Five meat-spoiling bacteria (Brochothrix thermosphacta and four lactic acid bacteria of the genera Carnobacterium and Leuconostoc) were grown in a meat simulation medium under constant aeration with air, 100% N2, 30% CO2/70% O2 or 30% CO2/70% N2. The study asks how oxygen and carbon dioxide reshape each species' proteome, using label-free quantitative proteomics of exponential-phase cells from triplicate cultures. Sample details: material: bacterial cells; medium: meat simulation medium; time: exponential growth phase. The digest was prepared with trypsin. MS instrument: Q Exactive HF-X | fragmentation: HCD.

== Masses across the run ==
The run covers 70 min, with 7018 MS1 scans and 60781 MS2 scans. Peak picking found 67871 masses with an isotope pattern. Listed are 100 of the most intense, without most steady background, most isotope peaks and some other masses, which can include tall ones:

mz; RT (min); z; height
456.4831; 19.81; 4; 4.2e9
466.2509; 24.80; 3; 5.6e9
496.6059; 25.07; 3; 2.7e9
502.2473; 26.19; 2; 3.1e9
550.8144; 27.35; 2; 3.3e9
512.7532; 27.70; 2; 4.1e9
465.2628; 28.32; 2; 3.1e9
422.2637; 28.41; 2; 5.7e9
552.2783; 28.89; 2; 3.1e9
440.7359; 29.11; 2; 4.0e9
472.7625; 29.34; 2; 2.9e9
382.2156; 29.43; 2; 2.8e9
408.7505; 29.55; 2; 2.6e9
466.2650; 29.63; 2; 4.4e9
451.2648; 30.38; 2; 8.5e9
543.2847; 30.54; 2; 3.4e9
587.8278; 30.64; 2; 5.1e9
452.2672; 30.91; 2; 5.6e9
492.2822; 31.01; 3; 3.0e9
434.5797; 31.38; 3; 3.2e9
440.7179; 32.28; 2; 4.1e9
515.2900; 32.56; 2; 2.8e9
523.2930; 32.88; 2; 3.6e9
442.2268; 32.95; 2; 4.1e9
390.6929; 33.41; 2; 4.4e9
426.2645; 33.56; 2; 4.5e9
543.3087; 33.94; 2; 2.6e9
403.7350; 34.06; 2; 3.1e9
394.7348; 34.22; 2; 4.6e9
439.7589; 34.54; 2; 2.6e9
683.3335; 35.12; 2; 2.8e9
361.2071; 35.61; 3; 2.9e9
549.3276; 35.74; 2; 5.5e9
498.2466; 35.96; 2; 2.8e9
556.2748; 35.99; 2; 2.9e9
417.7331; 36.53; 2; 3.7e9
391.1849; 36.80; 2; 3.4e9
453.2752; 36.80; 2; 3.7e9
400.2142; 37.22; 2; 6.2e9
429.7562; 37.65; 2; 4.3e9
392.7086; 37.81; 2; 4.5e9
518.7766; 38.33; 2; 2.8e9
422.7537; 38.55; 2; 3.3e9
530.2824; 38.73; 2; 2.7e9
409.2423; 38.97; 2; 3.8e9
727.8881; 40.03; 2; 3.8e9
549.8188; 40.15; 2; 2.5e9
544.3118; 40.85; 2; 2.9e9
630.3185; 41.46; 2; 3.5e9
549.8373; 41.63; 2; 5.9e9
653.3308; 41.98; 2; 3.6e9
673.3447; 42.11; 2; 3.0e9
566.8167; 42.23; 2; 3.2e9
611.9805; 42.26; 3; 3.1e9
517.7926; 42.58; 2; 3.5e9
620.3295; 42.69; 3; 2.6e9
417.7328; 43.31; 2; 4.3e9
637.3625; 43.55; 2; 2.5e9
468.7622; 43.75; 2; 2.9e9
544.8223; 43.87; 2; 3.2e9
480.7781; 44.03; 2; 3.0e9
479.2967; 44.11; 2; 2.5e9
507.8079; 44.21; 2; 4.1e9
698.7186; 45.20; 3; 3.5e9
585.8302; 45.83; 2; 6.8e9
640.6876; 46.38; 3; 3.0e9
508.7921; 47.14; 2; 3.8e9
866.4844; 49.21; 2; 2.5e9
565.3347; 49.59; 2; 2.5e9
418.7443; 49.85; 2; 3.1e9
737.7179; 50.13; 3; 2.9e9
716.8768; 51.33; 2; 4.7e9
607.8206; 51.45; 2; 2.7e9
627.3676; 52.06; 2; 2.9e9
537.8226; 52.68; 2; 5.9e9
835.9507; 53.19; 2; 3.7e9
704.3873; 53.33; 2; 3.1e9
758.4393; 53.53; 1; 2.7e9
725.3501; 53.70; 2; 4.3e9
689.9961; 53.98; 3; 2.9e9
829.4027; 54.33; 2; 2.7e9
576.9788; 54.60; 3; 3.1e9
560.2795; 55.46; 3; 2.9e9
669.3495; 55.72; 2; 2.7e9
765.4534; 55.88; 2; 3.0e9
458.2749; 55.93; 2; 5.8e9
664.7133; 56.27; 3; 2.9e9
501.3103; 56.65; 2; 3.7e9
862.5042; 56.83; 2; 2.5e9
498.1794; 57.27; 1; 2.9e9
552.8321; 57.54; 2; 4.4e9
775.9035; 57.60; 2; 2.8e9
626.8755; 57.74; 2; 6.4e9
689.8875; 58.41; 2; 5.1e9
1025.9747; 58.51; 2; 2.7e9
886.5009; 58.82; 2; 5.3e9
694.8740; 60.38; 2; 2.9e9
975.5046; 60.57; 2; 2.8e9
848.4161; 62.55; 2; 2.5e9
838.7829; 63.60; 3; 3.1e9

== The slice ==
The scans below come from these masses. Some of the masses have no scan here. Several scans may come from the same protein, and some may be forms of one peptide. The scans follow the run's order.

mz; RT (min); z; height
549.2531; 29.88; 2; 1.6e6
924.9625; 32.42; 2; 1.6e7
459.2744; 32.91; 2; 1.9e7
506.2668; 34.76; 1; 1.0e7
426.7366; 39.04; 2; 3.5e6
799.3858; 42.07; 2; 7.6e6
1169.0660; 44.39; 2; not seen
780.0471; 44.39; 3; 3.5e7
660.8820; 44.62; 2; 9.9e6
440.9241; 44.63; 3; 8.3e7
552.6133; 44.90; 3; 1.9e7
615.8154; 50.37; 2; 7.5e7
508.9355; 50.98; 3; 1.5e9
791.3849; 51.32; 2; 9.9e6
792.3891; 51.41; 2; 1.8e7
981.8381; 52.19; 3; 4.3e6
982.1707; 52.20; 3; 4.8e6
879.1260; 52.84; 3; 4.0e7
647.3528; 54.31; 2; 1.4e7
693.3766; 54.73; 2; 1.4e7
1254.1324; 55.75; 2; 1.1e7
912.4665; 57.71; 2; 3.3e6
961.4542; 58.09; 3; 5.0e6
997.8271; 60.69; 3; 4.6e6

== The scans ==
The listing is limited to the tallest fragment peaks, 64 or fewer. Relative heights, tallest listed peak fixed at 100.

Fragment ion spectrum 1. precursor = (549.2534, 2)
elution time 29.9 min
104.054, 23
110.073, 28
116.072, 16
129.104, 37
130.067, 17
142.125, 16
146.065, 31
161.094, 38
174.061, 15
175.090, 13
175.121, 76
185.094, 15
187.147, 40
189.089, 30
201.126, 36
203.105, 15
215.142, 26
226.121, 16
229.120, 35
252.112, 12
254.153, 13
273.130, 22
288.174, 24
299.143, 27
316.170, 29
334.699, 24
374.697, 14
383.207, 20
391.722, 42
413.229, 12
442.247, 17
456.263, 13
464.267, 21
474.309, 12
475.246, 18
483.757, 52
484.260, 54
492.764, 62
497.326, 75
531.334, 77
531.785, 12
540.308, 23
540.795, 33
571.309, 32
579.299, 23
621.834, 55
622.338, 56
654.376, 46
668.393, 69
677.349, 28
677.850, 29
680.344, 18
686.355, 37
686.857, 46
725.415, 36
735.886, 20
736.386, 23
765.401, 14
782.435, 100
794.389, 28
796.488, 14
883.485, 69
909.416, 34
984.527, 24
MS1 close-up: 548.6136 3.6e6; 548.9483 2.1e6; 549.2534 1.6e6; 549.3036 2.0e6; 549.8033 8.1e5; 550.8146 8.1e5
Peptide matches:
1. TSDNTDAFAR: 0.90
Peaks accounted for: a2 161.094, y1 175.121, b2 189.089, y4 464.267, y5 579.299, y6 680.344, y7 794.389, y8 909.416

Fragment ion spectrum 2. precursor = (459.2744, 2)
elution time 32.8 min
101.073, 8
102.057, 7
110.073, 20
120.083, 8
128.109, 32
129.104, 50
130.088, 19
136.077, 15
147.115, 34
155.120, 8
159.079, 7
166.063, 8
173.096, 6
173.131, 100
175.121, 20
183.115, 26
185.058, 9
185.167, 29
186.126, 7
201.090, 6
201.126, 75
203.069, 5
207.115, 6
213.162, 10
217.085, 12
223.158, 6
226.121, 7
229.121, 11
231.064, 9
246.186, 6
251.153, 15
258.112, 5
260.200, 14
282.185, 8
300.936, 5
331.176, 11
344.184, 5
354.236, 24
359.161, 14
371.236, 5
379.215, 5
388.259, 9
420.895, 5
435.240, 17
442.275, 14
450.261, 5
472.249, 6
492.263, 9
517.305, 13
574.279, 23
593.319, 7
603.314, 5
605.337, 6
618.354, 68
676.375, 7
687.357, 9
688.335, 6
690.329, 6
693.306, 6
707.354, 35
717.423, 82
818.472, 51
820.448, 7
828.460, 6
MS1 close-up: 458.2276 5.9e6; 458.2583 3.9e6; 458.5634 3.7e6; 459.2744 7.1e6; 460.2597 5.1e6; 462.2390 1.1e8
Peptide matches:
1. VTVTEQIK: 0.99
Peaks accounted for: immonium Q 101.073, immonium E 102.057, y1-H2O 129.104, y1-NH3 130.088, y1 147.115, a2 173.131, b2-H2O 183.115, b2 201.126, internal EQ 258.112, y2 260.200, b3-H2O 282.185, internal TEQ 359.161, y3-NH3 371.236, y3 388.259, internal TEQI 472.249, y4 517.305, y5 618.354, y6 717.423, y7 818.472
Looks chimeric with: VLNTGYPR [z=2] - y1 175.121, b2 213.162, y3 435.240, y4 492.263, y6 707.354, y7 820.448

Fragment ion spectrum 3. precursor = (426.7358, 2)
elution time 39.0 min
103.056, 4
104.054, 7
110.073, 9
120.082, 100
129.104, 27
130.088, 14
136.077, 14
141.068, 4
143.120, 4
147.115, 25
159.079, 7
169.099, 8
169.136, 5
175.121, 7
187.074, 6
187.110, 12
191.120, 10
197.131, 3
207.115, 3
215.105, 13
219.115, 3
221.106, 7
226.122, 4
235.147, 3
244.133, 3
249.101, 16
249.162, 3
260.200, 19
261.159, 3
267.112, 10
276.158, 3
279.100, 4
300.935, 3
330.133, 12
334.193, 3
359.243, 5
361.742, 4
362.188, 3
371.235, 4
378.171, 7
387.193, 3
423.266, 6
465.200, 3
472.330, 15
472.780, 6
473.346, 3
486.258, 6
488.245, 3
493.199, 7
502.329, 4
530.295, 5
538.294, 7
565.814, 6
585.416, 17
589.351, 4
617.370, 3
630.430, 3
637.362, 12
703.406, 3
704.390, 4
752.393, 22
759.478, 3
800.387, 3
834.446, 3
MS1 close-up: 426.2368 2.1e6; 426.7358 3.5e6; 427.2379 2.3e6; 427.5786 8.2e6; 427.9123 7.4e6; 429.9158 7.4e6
Peptide matches:
1. VDVDYIK via the M+1 peak: 0.99
Peaks accounted for: y1-H2O 129.104, y1-NH3 130.088, immonium Y 136.077, y1 147.115, a2 187.110, b2 215.105, y2 260.200, internal DVD 330.133, internal VDY 378.171, y3 423.266, internal DVDY 493.199, y4 538.294, y5 637.362, y6 752.393

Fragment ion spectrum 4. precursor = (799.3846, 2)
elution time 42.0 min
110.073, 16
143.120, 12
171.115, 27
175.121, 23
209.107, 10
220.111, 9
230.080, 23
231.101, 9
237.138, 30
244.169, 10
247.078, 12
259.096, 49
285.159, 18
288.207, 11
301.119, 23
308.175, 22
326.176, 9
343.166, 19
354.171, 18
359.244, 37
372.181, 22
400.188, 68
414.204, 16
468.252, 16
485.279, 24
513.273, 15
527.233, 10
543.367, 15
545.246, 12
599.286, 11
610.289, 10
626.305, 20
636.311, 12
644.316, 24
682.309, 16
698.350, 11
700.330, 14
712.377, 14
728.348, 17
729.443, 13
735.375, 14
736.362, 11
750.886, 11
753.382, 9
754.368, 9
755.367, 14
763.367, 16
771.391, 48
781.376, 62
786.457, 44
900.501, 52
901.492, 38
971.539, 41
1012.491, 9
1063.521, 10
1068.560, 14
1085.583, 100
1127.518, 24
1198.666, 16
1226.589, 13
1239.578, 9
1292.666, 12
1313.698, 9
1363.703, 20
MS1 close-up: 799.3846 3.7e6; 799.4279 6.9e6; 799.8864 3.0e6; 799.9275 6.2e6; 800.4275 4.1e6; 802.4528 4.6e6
Peptide matches:
1. EEIVDNVYDQM[+15.9949]VK: 0.99
Peaks accounted for: a2 231.101, b2 259.096, b3-H2O 354.171, b3 372.181, y6++ 400.188, y5 636.311, b6-H2O 682.309, b6 700.330, y6-CH4SO 735.375, b7-H2O 781.376, y8 1012.491, y9-CH4SO 1063.521, y9 1127.518, y10 1226.589

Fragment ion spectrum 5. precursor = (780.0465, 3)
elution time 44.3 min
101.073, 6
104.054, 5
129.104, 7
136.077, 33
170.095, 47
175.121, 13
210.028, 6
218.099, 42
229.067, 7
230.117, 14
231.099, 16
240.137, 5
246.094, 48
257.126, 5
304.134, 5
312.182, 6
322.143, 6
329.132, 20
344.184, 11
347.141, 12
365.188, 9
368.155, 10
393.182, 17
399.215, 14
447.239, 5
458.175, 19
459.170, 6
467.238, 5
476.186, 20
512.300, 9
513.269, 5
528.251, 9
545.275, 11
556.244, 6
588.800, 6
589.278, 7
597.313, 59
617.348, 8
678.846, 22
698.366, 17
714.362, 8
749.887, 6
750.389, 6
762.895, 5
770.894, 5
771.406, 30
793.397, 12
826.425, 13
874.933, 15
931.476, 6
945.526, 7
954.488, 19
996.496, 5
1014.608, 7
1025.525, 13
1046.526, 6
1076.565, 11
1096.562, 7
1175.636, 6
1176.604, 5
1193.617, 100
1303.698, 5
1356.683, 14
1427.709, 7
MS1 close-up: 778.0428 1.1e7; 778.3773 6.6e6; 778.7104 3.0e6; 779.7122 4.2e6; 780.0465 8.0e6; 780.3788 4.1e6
Peptide matches:
1. NMTEIYSAAYPAAQQGEISHR via the M+1 peak: 0.99
Peaks accounted for: immonium Q 101.073, immonium M 104.054, immonium Y 136.077, y1 175.121, a2 218.099, b2-NH3 229.067, internal SAA 230.117, internal TE 231.099, internal PAA 240.137, b2 246.094, internal QQ 257.126, internal YSA-H2O 304.134, y2 312.182, internal YSA 322.143, b3-H2O 329.132, internal TEI 344.184, b3 347.141, internal YSAA 393.182, y3 399.215, b4-H2O 458.175, b4 476.186, y4 512.300, y9++ 513.269, y11-NH3++ 588.800, b5 589.278, y11++ 597.313, y12++ 678.846, y6 698.366, y13++ 714.362, y14++ 749.887, y14++ 13C 750.389, y15++ 793.397, y7 826.425, y16++ 874.933, y17++ 931.476, y8 954.488, y9 1025.525, y19++ 1046.526, y10 1096.562, y11 1193.617, y12 1356.683, y13 1427.709

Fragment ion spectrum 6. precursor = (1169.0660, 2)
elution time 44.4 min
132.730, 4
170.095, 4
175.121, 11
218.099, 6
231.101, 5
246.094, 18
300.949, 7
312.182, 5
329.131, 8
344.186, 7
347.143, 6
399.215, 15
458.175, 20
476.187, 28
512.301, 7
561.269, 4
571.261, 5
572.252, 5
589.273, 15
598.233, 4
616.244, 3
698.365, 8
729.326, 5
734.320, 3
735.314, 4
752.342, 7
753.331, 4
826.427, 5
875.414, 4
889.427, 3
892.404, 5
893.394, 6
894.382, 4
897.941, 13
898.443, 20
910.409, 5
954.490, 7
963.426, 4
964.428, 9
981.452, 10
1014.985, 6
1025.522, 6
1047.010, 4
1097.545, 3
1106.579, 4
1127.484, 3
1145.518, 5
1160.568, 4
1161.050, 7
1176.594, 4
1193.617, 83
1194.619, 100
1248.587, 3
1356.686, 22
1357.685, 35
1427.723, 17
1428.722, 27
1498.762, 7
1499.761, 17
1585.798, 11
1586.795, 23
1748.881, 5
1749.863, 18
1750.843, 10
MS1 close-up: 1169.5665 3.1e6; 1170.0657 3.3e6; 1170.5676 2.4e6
Peptide matches:
1. NMTEIYSAAYPAAQQGEISHR: 0.99
Peaks accounted for: y1 175.121, a2 218.099, internal TE 231.101, b2 246.094, y2 312.182, b3-H2O 329.131, internal TEI 344.186, b3 347.143, y3 399.215, b4-H2O 458.175, b4 476.187, y4 512.301, b5-H2O 571.261, b5-NH3 572.252, b5 589.273, y6 698.365, b6-NH3 735.314, b6 752.342, y7 826.427, b8-H2O 892.404, b8 910.409, y8 954.490, b9-NH3 964.428, b9 981.452, y9 1025.522, b10-NH3 1127.484, y11-NH3 1176.594, y11 1193.617, y11 13C 1194.619, y12 1356.686, y12 13C 1357.685, y13 1427.723, y13 13C 1428.722, y14 1498.762, y15 1585.798

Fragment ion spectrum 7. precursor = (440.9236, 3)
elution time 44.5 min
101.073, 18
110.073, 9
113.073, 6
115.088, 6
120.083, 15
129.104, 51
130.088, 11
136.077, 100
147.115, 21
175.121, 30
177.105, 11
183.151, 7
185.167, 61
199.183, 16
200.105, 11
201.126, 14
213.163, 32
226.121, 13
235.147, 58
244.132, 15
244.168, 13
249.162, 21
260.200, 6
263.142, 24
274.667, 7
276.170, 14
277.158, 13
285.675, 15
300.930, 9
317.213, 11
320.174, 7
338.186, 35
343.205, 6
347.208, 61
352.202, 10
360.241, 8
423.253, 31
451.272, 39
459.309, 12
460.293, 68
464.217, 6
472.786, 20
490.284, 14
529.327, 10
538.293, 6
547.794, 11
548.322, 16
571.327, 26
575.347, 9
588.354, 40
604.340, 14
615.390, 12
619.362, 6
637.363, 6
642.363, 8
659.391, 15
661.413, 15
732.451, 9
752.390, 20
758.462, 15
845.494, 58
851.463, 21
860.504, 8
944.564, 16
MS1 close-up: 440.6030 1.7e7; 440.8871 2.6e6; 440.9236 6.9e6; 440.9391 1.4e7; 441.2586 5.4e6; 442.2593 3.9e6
Peptide matches:
1. ILDKVDVDYIK: 0.99
Peaks accounted for: y1-H2O 129.104, y1-NH3 130.088, immonium Y 136.077, y1 147.115, a2 199.183, y2 260.200, internal DKV 343.205, y8++ 490.284, y4 538.293, y9++ 547.794, y10++ 604.340, y5 637.363, y6 752.390, y7 851.463

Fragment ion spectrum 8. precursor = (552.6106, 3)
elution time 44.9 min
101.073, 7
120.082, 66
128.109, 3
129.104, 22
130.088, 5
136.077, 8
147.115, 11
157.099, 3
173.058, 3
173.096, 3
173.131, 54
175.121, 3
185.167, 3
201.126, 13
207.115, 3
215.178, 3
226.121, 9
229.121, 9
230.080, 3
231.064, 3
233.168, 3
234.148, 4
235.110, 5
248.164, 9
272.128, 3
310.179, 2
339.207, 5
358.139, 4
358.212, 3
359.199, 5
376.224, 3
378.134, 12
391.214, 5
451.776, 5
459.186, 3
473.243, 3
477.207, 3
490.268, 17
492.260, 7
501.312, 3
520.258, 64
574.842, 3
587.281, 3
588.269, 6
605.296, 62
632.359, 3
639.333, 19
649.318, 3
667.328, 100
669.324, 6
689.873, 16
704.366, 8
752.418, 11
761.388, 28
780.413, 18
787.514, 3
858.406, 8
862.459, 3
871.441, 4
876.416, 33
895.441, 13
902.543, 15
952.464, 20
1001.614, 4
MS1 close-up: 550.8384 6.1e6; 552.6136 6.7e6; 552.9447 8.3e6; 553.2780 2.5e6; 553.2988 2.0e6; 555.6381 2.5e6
Peptide matches:
1. RFSEFLDGVDNQTK: 0.99
Peaks accounted for: immonium Q 101.073, immonium F 120.082, y1-H2O 129.104, y1-NH3 130.088, y1 147.115, internal GV 157.099, internal DG 173.058, internal LD-CO 201.126, internal FS-CO 207.115, internal LD 229.121, internal DN 230.080, internal FS 235.110, y2 248.164, internal DGV 272.128, internal DNQ 358.139, y3-H2O 358.212, y3-NH3 359.199, y3 376.224, b3 391.214, internal DNQT 459.186, y4-NH3 473.243, y4 490.268, a4 492.260, b4 520.258, y5-H2O 587.281, y5-NH3 588.269, y5 605.296, a5 639.333, b5-H2O 649.318, b5 667.328, y6 704.366, a6 752.418, y7 761.388, b6 780.413, y8-H2O 858.406, y8 876.416, b7 895.441, b8 952.464

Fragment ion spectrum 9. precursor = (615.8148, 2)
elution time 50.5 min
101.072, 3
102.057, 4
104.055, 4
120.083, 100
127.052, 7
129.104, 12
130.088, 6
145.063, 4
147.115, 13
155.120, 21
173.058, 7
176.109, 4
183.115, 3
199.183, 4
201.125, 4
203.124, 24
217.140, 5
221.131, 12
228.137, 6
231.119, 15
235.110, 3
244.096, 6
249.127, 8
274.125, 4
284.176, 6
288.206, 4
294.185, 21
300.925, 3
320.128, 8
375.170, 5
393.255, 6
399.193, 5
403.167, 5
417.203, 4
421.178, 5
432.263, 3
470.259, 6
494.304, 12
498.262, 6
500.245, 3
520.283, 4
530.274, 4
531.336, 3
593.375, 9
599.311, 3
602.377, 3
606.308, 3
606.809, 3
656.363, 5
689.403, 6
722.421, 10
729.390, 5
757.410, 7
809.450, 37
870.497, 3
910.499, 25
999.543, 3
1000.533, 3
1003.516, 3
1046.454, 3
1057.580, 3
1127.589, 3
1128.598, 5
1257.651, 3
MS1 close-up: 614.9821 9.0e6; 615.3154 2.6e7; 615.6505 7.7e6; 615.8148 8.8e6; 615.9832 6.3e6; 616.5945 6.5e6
Peptide matches:
1. GDFTSEVTVFK via the M+1 peak: 0.99
Peaks accounted for: immonium E 102.057, immonium F 120.083, y1-H2O 129.104, y1-NH3 130.088, a2 145.063, y1 147.115, b2 173.058, internal VT-H2O 183.115, internal VT 201.125, internal FT-CO 221.131, internal FT 249.127, y2 294.185, b3 320.128, y3 393.255, b4-H2O 403.167, internal TSEV 417.203, b4 421.178, y4 494.304, y9-H2O++ 520.283, y5 593.375, prec-H2O++ 606.308, prec-H2O++ 13C 606.809, y6 722.421, y7 809.450, y8 910.499

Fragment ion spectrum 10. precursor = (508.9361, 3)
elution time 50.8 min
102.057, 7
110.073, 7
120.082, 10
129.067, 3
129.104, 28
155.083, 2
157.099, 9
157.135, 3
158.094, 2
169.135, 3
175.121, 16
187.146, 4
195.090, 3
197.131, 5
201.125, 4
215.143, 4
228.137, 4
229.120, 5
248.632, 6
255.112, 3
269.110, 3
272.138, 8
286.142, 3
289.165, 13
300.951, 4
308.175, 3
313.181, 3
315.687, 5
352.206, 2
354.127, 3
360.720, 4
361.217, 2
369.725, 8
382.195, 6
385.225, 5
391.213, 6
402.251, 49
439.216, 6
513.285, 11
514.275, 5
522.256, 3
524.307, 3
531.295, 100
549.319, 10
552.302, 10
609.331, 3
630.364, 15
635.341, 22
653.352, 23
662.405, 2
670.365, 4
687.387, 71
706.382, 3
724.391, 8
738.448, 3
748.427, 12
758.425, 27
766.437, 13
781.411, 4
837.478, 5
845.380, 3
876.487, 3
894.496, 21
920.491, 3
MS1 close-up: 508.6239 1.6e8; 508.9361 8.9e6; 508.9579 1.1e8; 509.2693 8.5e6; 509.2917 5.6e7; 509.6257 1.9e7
Peptide matches: unassigned

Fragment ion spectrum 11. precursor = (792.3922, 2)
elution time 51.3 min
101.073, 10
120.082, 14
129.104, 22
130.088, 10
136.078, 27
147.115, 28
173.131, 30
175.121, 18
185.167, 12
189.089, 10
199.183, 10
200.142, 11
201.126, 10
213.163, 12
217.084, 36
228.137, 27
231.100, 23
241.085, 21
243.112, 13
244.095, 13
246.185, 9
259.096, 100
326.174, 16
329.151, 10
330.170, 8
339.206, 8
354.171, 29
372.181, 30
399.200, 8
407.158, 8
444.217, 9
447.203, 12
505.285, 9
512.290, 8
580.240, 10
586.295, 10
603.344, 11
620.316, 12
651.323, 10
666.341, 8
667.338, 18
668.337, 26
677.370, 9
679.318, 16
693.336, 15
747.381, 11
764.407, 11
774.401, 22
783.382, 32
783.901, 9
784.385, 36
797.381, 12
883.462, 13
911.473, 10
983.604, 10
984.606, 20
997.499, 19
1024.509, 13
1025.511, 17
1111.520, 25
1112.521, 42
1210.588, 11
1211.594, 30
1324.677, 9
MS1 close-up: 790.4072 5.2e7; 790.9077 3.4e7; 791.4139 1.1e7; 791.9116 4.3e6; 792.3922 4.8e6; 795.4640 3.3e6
Peptide matches:
1. EEIVDNVYDQMVK via the M+2 peak: 0.98
Peaks accounted for: immonium Q 101.073, y1-H2O 129.104, y1-NH3 130.088, immonium Y 136.078, y1 147.115, a2 231.100, b2-H2O 241.085, y2 246.185, b2 259.096, internal VDN 329.151, b3-H2O 354.171, b3 372.181, internal YDQ 407.158, y4 505.285, y5 620.316, y6 783.382, y6 13C 784.385, y9 1111.520, y9 13C 1112.521, y10 1210.588, y10 13C 1211.594

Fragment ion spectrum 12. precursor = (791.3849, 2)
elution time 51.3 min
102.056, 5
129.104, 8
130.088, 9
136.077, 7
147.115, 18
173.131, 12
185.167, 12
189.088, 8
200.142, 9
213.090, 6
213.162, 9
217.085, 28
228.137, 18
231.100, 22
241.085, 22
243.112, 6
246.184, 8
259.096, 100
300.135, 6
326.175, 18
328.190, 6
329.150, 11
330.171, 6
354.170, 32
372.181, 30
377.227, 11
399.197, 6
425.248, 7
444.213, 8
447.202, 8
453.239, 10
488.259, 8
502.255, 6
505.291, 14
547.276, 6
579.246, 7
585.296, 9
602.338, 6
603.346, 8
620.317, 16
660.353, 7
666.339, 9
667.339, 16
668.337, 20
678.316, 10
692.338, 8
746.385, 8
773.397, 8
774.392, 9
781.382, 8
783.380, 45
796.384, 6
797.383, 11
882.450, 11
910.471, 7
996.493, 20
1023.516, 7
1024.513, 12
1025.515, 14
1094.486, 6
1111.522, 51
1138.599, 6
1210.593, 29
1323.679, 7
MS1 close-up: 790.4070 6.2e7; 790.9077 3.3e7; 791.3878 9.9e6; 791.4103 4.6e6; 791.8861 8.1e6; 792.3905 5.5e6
Compared with scan 4, this peptide measures about 16.00 Da lighter. Shared peaks include scan 4's b2 and b3. Moved by the same mass: scan 4's y5 to 620.317, y8 to 996.493, y9 to 1111.522, y10 to 1210.593.
Peptide matches:
1. EEIVDNVYDQMVK: 0.99
Peaks accounted for: a1 102.056, y1-H2O 129.104, y1-NH3 130.088, immonium Y 136.077, y1 147.115, internal IV-CO 185.167, internal IV 213.162, a2 231.100, b2-H2O 241.085, y2 246.184, b2 259.096, internal IVD 328.190, internal VDN 329.150, b3-H2O 354.170, b3 372.181, y3 377.227, b4-H2O 453.239, y4-NH3 488.259, y4 505.291, y5 620.317, b7-H2O 781.382, y6 783.380, y7 882.450, y8 996.493, y9-NH3 1094.486, y9 1111.522, y10 1210.593, y11 1323.679

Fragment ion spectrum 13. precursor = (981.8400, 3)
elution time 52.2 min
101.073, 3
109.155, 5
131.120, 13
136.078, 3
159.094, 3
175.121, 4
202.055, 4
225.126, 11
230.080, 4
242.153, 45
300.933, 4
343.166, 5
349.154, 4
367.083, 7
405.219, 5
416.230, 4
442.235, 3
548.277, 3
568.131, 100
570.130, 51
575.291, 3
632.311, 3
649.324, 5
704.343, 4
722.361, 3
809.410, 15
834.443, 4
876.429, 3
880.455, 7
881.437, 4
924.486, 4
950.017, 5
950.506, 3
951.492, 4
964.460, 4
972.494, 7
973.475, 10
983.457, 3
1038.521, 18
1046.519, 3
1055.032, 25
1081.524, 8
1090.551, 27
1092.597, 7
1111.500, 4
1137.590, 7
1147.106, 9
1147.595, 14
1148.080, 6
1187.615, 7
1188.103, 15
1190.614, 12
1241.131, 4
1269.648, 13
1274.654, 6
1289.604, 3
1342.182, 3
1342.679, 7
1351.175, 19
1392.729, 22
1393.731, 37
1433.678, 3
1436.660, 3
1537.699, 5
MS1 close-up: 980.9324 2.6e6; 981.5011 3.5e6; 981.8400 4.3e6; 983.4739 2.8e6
Peptide matches:
1. IQYGTSLAFPISSMTAHVSAAPNHQTGR via the M+1 peak: 0.99
Peaks accounted for: immonium Q 101.073, immonium Y 136.078, y1 175.121, b2-NH3 225.126, b2 242.153, internal QYG 349.154, b3 405.219, b6-H2O 632.311, y7 809.410, b8 834.443, y17++ 876.429, y8 880.455, y9 951.492, y19-H2O++ 972.494, y10 1038.521, y20-NH3++ 1046.519, y20++ 1055.032, y21++ 1090.551, y11 1137.590, y22++ 1147.106, y23++ 1190.614, y24++ 1241.131, y25++ 1269.648, y12 1274.654, y26-H2O++ 1342.182, y26-NH3++ 1342.679, y26++ 1351.175

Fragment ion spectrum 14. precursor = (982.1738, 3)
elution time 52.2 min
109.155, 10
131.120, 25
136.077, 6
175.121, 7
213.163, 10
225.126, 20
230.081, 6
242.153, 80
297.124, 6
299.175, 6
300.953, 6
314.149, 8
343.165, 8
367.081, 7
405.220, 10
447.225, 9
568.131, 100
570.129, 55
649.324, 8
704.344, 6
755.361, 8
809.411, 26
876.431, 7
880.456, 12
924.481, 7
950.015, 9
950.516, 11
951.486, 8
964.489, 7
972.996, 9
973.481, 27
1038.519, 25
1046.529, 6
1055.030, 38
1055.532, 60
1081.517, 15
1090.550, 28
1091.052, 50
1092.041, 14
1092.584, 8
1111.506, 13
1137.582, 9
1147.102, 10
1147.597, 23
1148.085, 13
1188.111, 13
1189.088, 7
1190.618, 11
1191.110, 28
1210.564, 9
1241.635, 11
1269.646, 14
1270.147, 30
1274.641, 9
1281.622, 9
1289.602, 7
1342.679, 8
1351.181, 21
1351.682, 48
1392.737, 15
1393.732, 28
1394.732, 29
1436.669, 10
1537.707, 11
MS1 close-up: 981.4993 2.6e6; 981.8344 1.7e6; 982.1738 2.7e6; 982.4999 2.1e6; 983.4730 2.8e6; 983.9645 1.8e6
Peptide matches:
1. IQYGTSLAFPISSMTAHVSAAPNHQTGR via the M+2 peak: 0.99
Peaks accounted for: immonium Y 136.077, y1 175.121, b2-NH3 225.126, b2 242.153, b3 405.220, y7 809.411, y17++ 876.431, y8 880.456, y9 951.486, b9-NH3 964.489, y19-NH3++ 972.996, y10 1038.519, y20-NH3++ 1046.529, y20++ 1055.030, y20++ 13C 1055.532, y21++ 1090.550, y21++ 13C 1091.052, y11 1137.582, y22++ 1147.102, y22++ 13C 1147.597, y23++ 1190.618, y23++ 13C 1191.110, b24++ 1241.635, y25++ 1269.646, y25++ 13C 1270.147, y12 1274.641, y26-NH3++ 1342.679, y26++ 1351.181, y26++ 13C 1351.682

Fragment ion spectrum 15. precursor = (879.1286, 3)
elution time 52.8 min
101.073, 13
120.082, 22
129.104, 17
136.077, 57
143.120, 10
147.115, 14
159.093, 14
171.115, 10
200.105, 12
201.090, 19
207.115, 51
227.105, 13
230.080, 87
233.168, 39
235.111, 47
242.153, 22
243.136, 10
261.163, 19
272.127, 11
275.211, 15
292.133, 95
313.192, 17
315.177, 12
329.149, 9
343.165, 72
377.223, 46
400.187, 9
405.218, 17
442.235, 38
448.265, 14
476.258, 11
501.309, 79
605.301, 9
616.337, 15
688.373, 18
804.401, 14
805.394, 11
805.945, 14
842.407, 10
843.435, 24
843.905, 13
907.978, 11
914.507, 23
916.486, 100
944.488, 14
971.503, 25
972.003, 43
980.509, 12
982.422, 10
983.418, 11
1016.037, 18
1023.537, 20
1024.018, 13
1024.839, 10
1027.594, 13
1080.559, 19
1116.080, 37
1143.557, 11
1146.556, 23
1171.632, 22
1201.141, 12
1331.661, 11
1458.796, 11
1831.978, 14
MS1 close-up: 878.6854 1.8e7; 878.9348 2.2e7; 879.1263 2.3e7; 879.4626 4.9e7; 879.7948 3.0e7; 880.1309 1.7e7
Peptide matches:
1. YAGLAEAQPEFTTTQLANLDPEKK: 0.99
Peaks accounted for: immonium Q 101.073, immonium F 120.082, y1-H2O 129.104, immonium Y 136.077, internal GL-CO 143.120, y1 147.115, internal GL 171.115, internal AQ 200.105, internal AE 201.090, a2 207.115, internal PE 227.105, b2 235.111, y4-H2O++ 242.153, internal AEA 272.127, y2 275.211, b3 292.133, internal QLA 313.192, internal EAQ 329.149, internal NLD 343.165, a4 377.223, internal AEAQ 400.187, b4 405.218, a5 448.265, b5 476.258, y4 501.309, b6 605.301, y5 616.337, b8 804.401, y16-NH3++ 907.978, y8 914.507, y16++ 916.486, y17-H2O++ 971.503, y17-NH3++ 972.003, y17++ 980.509, y18++ 1016.037, y9 1027.594, y19++ 1080.559, y20++ 1116.080, y22++ 1201.141, y13 1458.796, y16 1831.978

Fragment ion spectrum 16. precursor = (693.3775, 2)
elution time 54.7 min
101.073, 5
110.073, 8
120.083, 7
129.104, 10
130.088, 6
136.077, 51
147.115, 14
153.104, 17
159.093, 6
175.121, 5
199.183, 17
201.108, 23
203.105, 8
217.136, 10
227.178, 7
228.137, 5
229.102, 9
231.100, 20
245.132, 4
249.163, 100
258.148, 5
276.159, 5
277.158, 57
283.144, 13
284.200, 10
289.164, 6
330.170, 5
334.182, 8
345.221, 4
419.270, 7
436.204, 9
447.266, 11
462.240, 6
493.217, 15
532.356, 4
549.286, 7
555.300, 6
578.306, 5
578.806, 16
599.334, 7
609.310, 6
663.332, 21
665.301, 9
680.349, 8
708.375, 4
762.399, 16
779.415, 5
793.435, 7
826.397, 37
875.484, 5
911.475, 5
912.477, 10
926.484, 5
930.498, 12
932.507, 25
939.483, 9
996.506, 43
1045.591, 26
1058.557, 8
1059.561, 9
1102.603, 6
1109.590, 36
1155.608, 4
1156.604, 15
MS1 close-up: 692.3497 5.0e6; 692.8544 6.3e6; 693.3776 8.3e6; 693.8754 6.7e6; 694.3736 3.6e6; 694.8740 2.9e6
Peptide matches:
1. YILGLYNLM[+15.9949]NR: 0.99
Peaks accounted for: immonium Y 136.077, y1 175.121, internal IL-CO 199.183, internal IL 227.178, internal NL 228.137, a2 249.163, b2 277.158, internal ILG 284.200, y2 289.164, internal GLY 334.182, a4 419.270, y3 436.204, b4 447.266, y4 549.286, y9++ 555.300, y5-CH4SO 599.334, y5 663.332, y6-CH4SO 762.399, y6 826.397, y7-CH4SO 875.484, y8-CH4SO 932.507, y7 939.483, y8 996.506, y9-CH4SO 1045.591, y9 1109.590

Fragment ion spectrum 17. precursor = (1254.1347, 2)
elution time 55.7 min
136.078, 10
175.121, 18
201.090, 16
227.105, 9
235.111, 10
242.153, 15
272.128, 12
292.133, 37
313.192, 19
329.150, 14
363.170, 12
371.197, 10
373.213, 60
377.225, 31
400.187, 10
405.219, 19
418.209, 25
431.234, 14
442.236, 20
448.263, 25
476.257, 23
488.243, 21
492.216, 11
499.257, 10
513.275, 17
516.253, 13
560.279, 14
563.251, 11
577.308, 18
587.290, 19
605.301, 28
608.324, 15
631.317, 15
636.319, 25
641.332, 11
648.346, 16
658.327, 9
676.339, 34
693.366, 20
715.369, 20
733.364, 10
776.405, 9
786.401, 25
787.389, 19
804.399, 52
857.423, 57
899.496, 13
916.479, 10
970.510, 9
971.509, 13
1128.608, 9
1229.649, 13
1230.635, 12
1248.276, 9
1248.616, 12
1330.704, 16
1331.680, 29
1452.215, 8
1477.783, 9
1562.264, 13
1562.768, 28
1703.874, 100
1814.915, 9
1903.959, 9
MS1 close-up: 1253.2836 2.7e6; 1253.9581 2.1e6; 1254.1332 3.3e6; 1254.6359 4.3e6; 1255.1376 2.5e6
Compared with scan 15, this peptide measures about 128.11 Da lighter. The peaks in common include that scan's b2, b3, b4, b5, b6 and b8. Moved by the same mass: that scan's y9 to 899.496 (y8 here), y13 to 1330.704 (y12 here), y16 to 1703.874 (y15 here).
Peptide matches:
1. YAGLAEAQPEFTTTQLANLDPEK: 0.99
Peaks accounted for: immonium Y 136.078, internal AE 201.090, internal PE 227.105, b2 235.111, internal QL 242.153, internal AEA 272.128, b3 292.133, internal QLA 313.192, internal EAQ 329.150, internal GLAE 371.197, y3 373.213, a4 377.225, internal AEAQ 400.187, b4 405.219, a5 448.263, b5 476.257, y4 488.243, a6 577.308, b6-H2O 587.290, b6 605.301, a7 648.346, b7-H2O 658.327, b7 676.339, y6 715.369, a8 776.405, b8 804.399, y8 899.496, y10 1128.608, y11 1229.649, y12 1330.704, y13 1477.783, y15 1703.874, y16-NH3 1814.915
Looks chimeric with: AVQEAHPDVDIYTGSLDDGLDKNGYIIPGLGDAGDR [z=3] - y1 175.121, y4 418.209, b5 499.257, b6 636.319, y9 857.423, y10 970.510

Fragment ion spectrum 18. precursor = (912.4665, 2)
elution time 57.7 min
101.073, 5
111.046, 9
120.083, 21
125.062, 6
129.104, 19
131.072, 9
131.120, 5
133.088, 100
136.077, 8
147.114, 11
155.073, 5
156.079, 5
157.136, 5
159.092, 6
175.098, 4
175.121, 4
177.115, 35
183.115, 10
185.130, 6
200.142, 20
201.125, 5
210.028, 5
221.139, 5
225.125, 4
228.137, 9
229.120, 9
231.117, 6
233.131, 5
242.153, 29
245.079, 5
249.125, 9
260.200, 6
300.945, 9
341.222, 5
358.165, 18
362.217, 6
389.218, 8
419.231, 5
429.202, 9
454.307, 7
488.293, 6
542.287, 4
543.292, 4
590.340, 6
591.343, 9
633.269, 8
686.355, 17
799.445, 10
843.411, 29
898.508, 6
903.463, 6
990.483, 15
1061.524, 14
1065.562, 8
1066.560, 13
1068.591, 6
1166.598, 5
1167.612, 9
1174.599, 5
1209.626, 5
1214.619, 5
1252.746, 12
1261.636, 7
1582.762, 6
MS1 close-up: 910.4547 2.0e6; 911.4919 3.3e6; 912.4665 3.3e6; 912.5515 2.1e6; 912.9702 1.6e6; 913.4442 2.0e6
Peptide matches:
1. IQYGTSLAFPISSMTAH: 0.99
Peaks accounted for: immonium Q 101.073, immonium F 120.083, immonium Y 136.077, y1 156.079, b2-NH3 225.125, b2 242.153, internal SLAF 419.231, y6 633.269, y8 843.411, prec-H2O++ 903.463, y9 990.483, y10 1061.524, y11 1174.599, y12 1261.636, y15 1582.762

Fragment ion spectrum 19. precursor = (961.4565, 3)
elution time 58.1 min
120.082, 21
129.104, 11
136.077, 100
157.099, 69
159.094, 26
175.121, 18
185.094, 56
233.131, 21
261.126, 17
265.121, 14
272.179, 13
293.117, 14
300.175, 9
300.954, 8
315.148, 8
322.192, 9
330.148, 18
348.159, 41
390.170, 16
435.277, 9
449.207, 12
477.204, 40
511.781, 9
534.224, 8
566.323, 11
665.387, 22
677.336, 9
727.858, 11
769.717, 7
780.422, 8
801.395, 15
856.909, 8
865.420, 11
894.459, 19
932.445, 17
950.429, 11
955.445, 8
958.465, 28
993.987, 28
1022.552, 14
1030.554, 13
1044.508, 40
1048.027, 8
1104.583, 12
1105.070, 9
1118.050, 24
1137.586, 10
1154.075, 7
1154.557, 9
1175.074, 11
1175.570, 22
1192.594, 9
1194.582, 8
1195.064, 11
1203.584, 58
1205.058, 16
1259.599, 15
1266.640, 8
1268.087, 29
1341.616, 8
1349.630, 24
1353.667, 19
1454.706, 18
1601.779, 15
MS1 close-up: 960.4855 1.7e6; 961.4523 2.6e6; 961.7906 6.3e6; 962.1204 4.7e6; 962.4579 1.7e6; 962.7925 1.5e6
Peptide matches:
1. SPYEGNFTAWQFTSEDKNDVMLFR: 0.99
Peaks accounted for: immonium F 120.082, immonium Y 136.077, a2 157.099, immonium W 159.094, y1 175.121, b2 185.094, internal PY-CO 233.131, internal PY 261.126, internal YE-CO 265.121, internal YE 293.117, internal WQ 315.148, y2 322.192, b3-H2O 330.148, b3 348.159, internal PYE 390.170, y3 435.277, a4 449.207, b4 477.204, y8++ 511.781, b5 534.224, y4 566.323, y5 665.387, y11++ 677.336, y12++ 727.858, y6 780.422, y13++ 801.395, y14-NH3++ 856.909, y14++ 865.420, y7 894.459, y23+++ 932.445, prec-H2O+++ 955.445, y15++ 958.465, y16++ 993.987, y8 1022.552, y17++ 1044.508, y18++ 1118.050, y9 1137.586, y19++ 1175.074, y19++ 13C 1175.570, y20-H2O++ 1194.582, y20-NH3++ 1195.064, y20++ 1203.584, y21-NH3++ 1259.599, y10 1266.640, y21++ 1268.087, y22++ 1349.630, y11 1353.667, y12 1454.706, y13 1601.779

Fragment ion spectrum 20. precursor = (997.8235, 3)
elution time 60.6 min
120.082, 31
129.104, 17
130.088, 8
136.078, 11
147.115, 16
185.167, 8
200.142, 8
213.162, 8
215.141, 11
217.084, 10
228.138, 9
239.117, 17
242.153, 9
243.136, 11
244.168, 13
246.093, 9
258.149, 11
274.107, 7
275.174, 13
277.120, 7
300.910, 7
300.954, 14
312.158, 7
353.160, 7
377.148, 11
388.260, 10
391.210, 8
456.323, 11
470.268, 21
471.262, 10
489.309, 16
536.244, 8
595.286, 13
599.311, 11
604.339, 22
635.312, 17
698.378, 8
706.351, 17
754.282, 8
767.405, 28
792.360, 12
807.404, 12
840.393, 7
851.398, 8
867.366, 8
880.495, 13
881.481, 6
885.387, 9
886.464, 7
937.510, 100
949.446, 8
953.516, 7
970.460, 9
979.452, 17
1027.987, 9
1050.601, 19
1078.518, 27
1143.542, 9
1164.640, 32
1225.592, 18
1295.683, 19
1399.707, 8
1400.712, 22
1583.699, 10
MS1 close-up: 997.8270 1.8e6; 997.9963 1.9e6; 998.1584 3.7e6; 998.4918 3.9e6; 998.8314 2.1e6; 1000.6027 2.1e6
Peptide matches:
1. KYEDVATGDVFGGDELMNIGLYDTLQK: 0.99
Peaks accounted for: immonium F 120.082, y1-H2O 129.104, y1-NH3 130.088, immonium Y 136.078, y1 147.115, internal NI-CO 200.142, internal TL 215.141, internal DT 217.084, internal NI 228.138, internal LQ 242.153, internal EL 243.136, internal MN 246.093, y2-NH3 258.149, internal TGD 274.107, y2 275.174, internal FGGD 377.148, y3 388.260, y4 489.309, b4 536.244, y5 604.339, b5 635.312, b6 706.351, y6 767.405, b15++ 792.360, b7 807.404, b16-NH3++ 840.393, y7 880.495, y8 937.510, b9 979.452, b19++ 1027.987, y9 1050.601, b10 1078.518, y10 1164.640, b11 1225.592, y11 1295.683, b15 1583.699

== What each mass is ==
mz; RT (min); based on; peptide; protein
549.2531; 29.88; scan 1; TSDNTDAFAR; Alpha-galactosidase (A0AB35FY71)
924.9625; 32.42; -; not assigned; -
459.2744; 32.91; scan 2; VTVTEQIK; Alpha-galactosidase (A0AB35FY71)
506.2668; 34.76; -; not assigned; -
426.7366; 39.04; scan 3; VDVDYIK via the M+1 peak; Alpha-galactosidase (A0AB35FY71)
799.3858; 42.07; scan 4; EEIVDNVYDQM[+15.9949]VK; Alpha-galactosidase (A0AB35FY71)
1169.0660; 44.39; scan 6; NMTEIYSAAYPAAQQGEISHR; Alpha-galactosidase (A0AB35FY71)
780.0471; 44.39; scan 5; NMTEIYSAAYPAAQQGEISHR via the M+1 peak; Alpha-galactosidase (A0AB35FY71)
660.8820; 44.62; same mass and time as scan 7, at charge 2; ILDKVDVDYIK; Alpha-galactosidase (A0AB35FY71)
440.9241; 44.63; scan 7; ILDKVDVDYIK; Alpha-galactosidase (A0AB35FY71)
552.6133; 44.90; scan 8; RFSEFLDGVDNQTK; DUF697 domain-containing protein (A0A9Q3SZ66)
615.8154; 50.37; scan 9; GDFTSEVTVFK via the M+1 peak; Alpha-galactosidase (A0AB35FY71)
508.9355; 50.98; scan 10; not assigned; -
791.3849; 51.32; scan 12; EEIVDNVYDQMVK; Alpha-galactosidase (A0AB35FY71)
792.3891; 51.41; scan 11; EEIVDNVYDQMVK via the M+2 peak; Alpha-galactosidase (A0AB35FY71)
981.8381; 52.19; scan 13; IQYGTSLAFPISSMTAHVSAAPNHQTGR via the M+1 peak; Alpha-galactosidase (A0AB35FY71)
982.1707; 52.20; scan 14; IQYGTSLAFPISSMTAHVSAAPNHQTGR via the M+2 peak; Alpha-galactosidase (A0AB35FY71)
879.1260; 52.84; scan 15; YAGLAEAQPEFTTTQLANLDPEKK; Alpha-galactosidase (A0AB35FY71)
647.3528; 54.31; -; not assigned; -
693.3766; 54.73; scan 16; YILGLYNLM[+15.9949]NR; Alpha-galactosidase (A0AB35FY71)
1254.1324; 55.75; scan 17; YAGLAEAQPEFTTTQLANLDPEK; Alpha-galactosidase (A0AB35FY71)
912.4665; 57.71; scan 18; IQYGTSLAFPISSMTAH; Alpha-galactosidase (A0AB35FY71)
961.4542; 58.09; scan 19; SPYEGNFTAWQFTSEDKNDVMLFR; Alpha-galactosidase (A0AB35FY71)
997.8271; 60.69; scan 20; KYEDVATGDVFGGDELMNIGLYDTLQK; Alpha-galactosidase (A0AB35FY71)

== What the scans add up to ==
- Scans 1, 2, 3, 4, 5, 6, 7, 9, 11, 12, 13, 14, 15, 16, 17, 18, 19 and 20: 14 peptides of Alpha-galactosidase (KII88_02205, A0AB35FY71). These scans cover residues 457-480, 486-517, 550-559, 562-589, 620-627 and 646-730 of its 738 residues.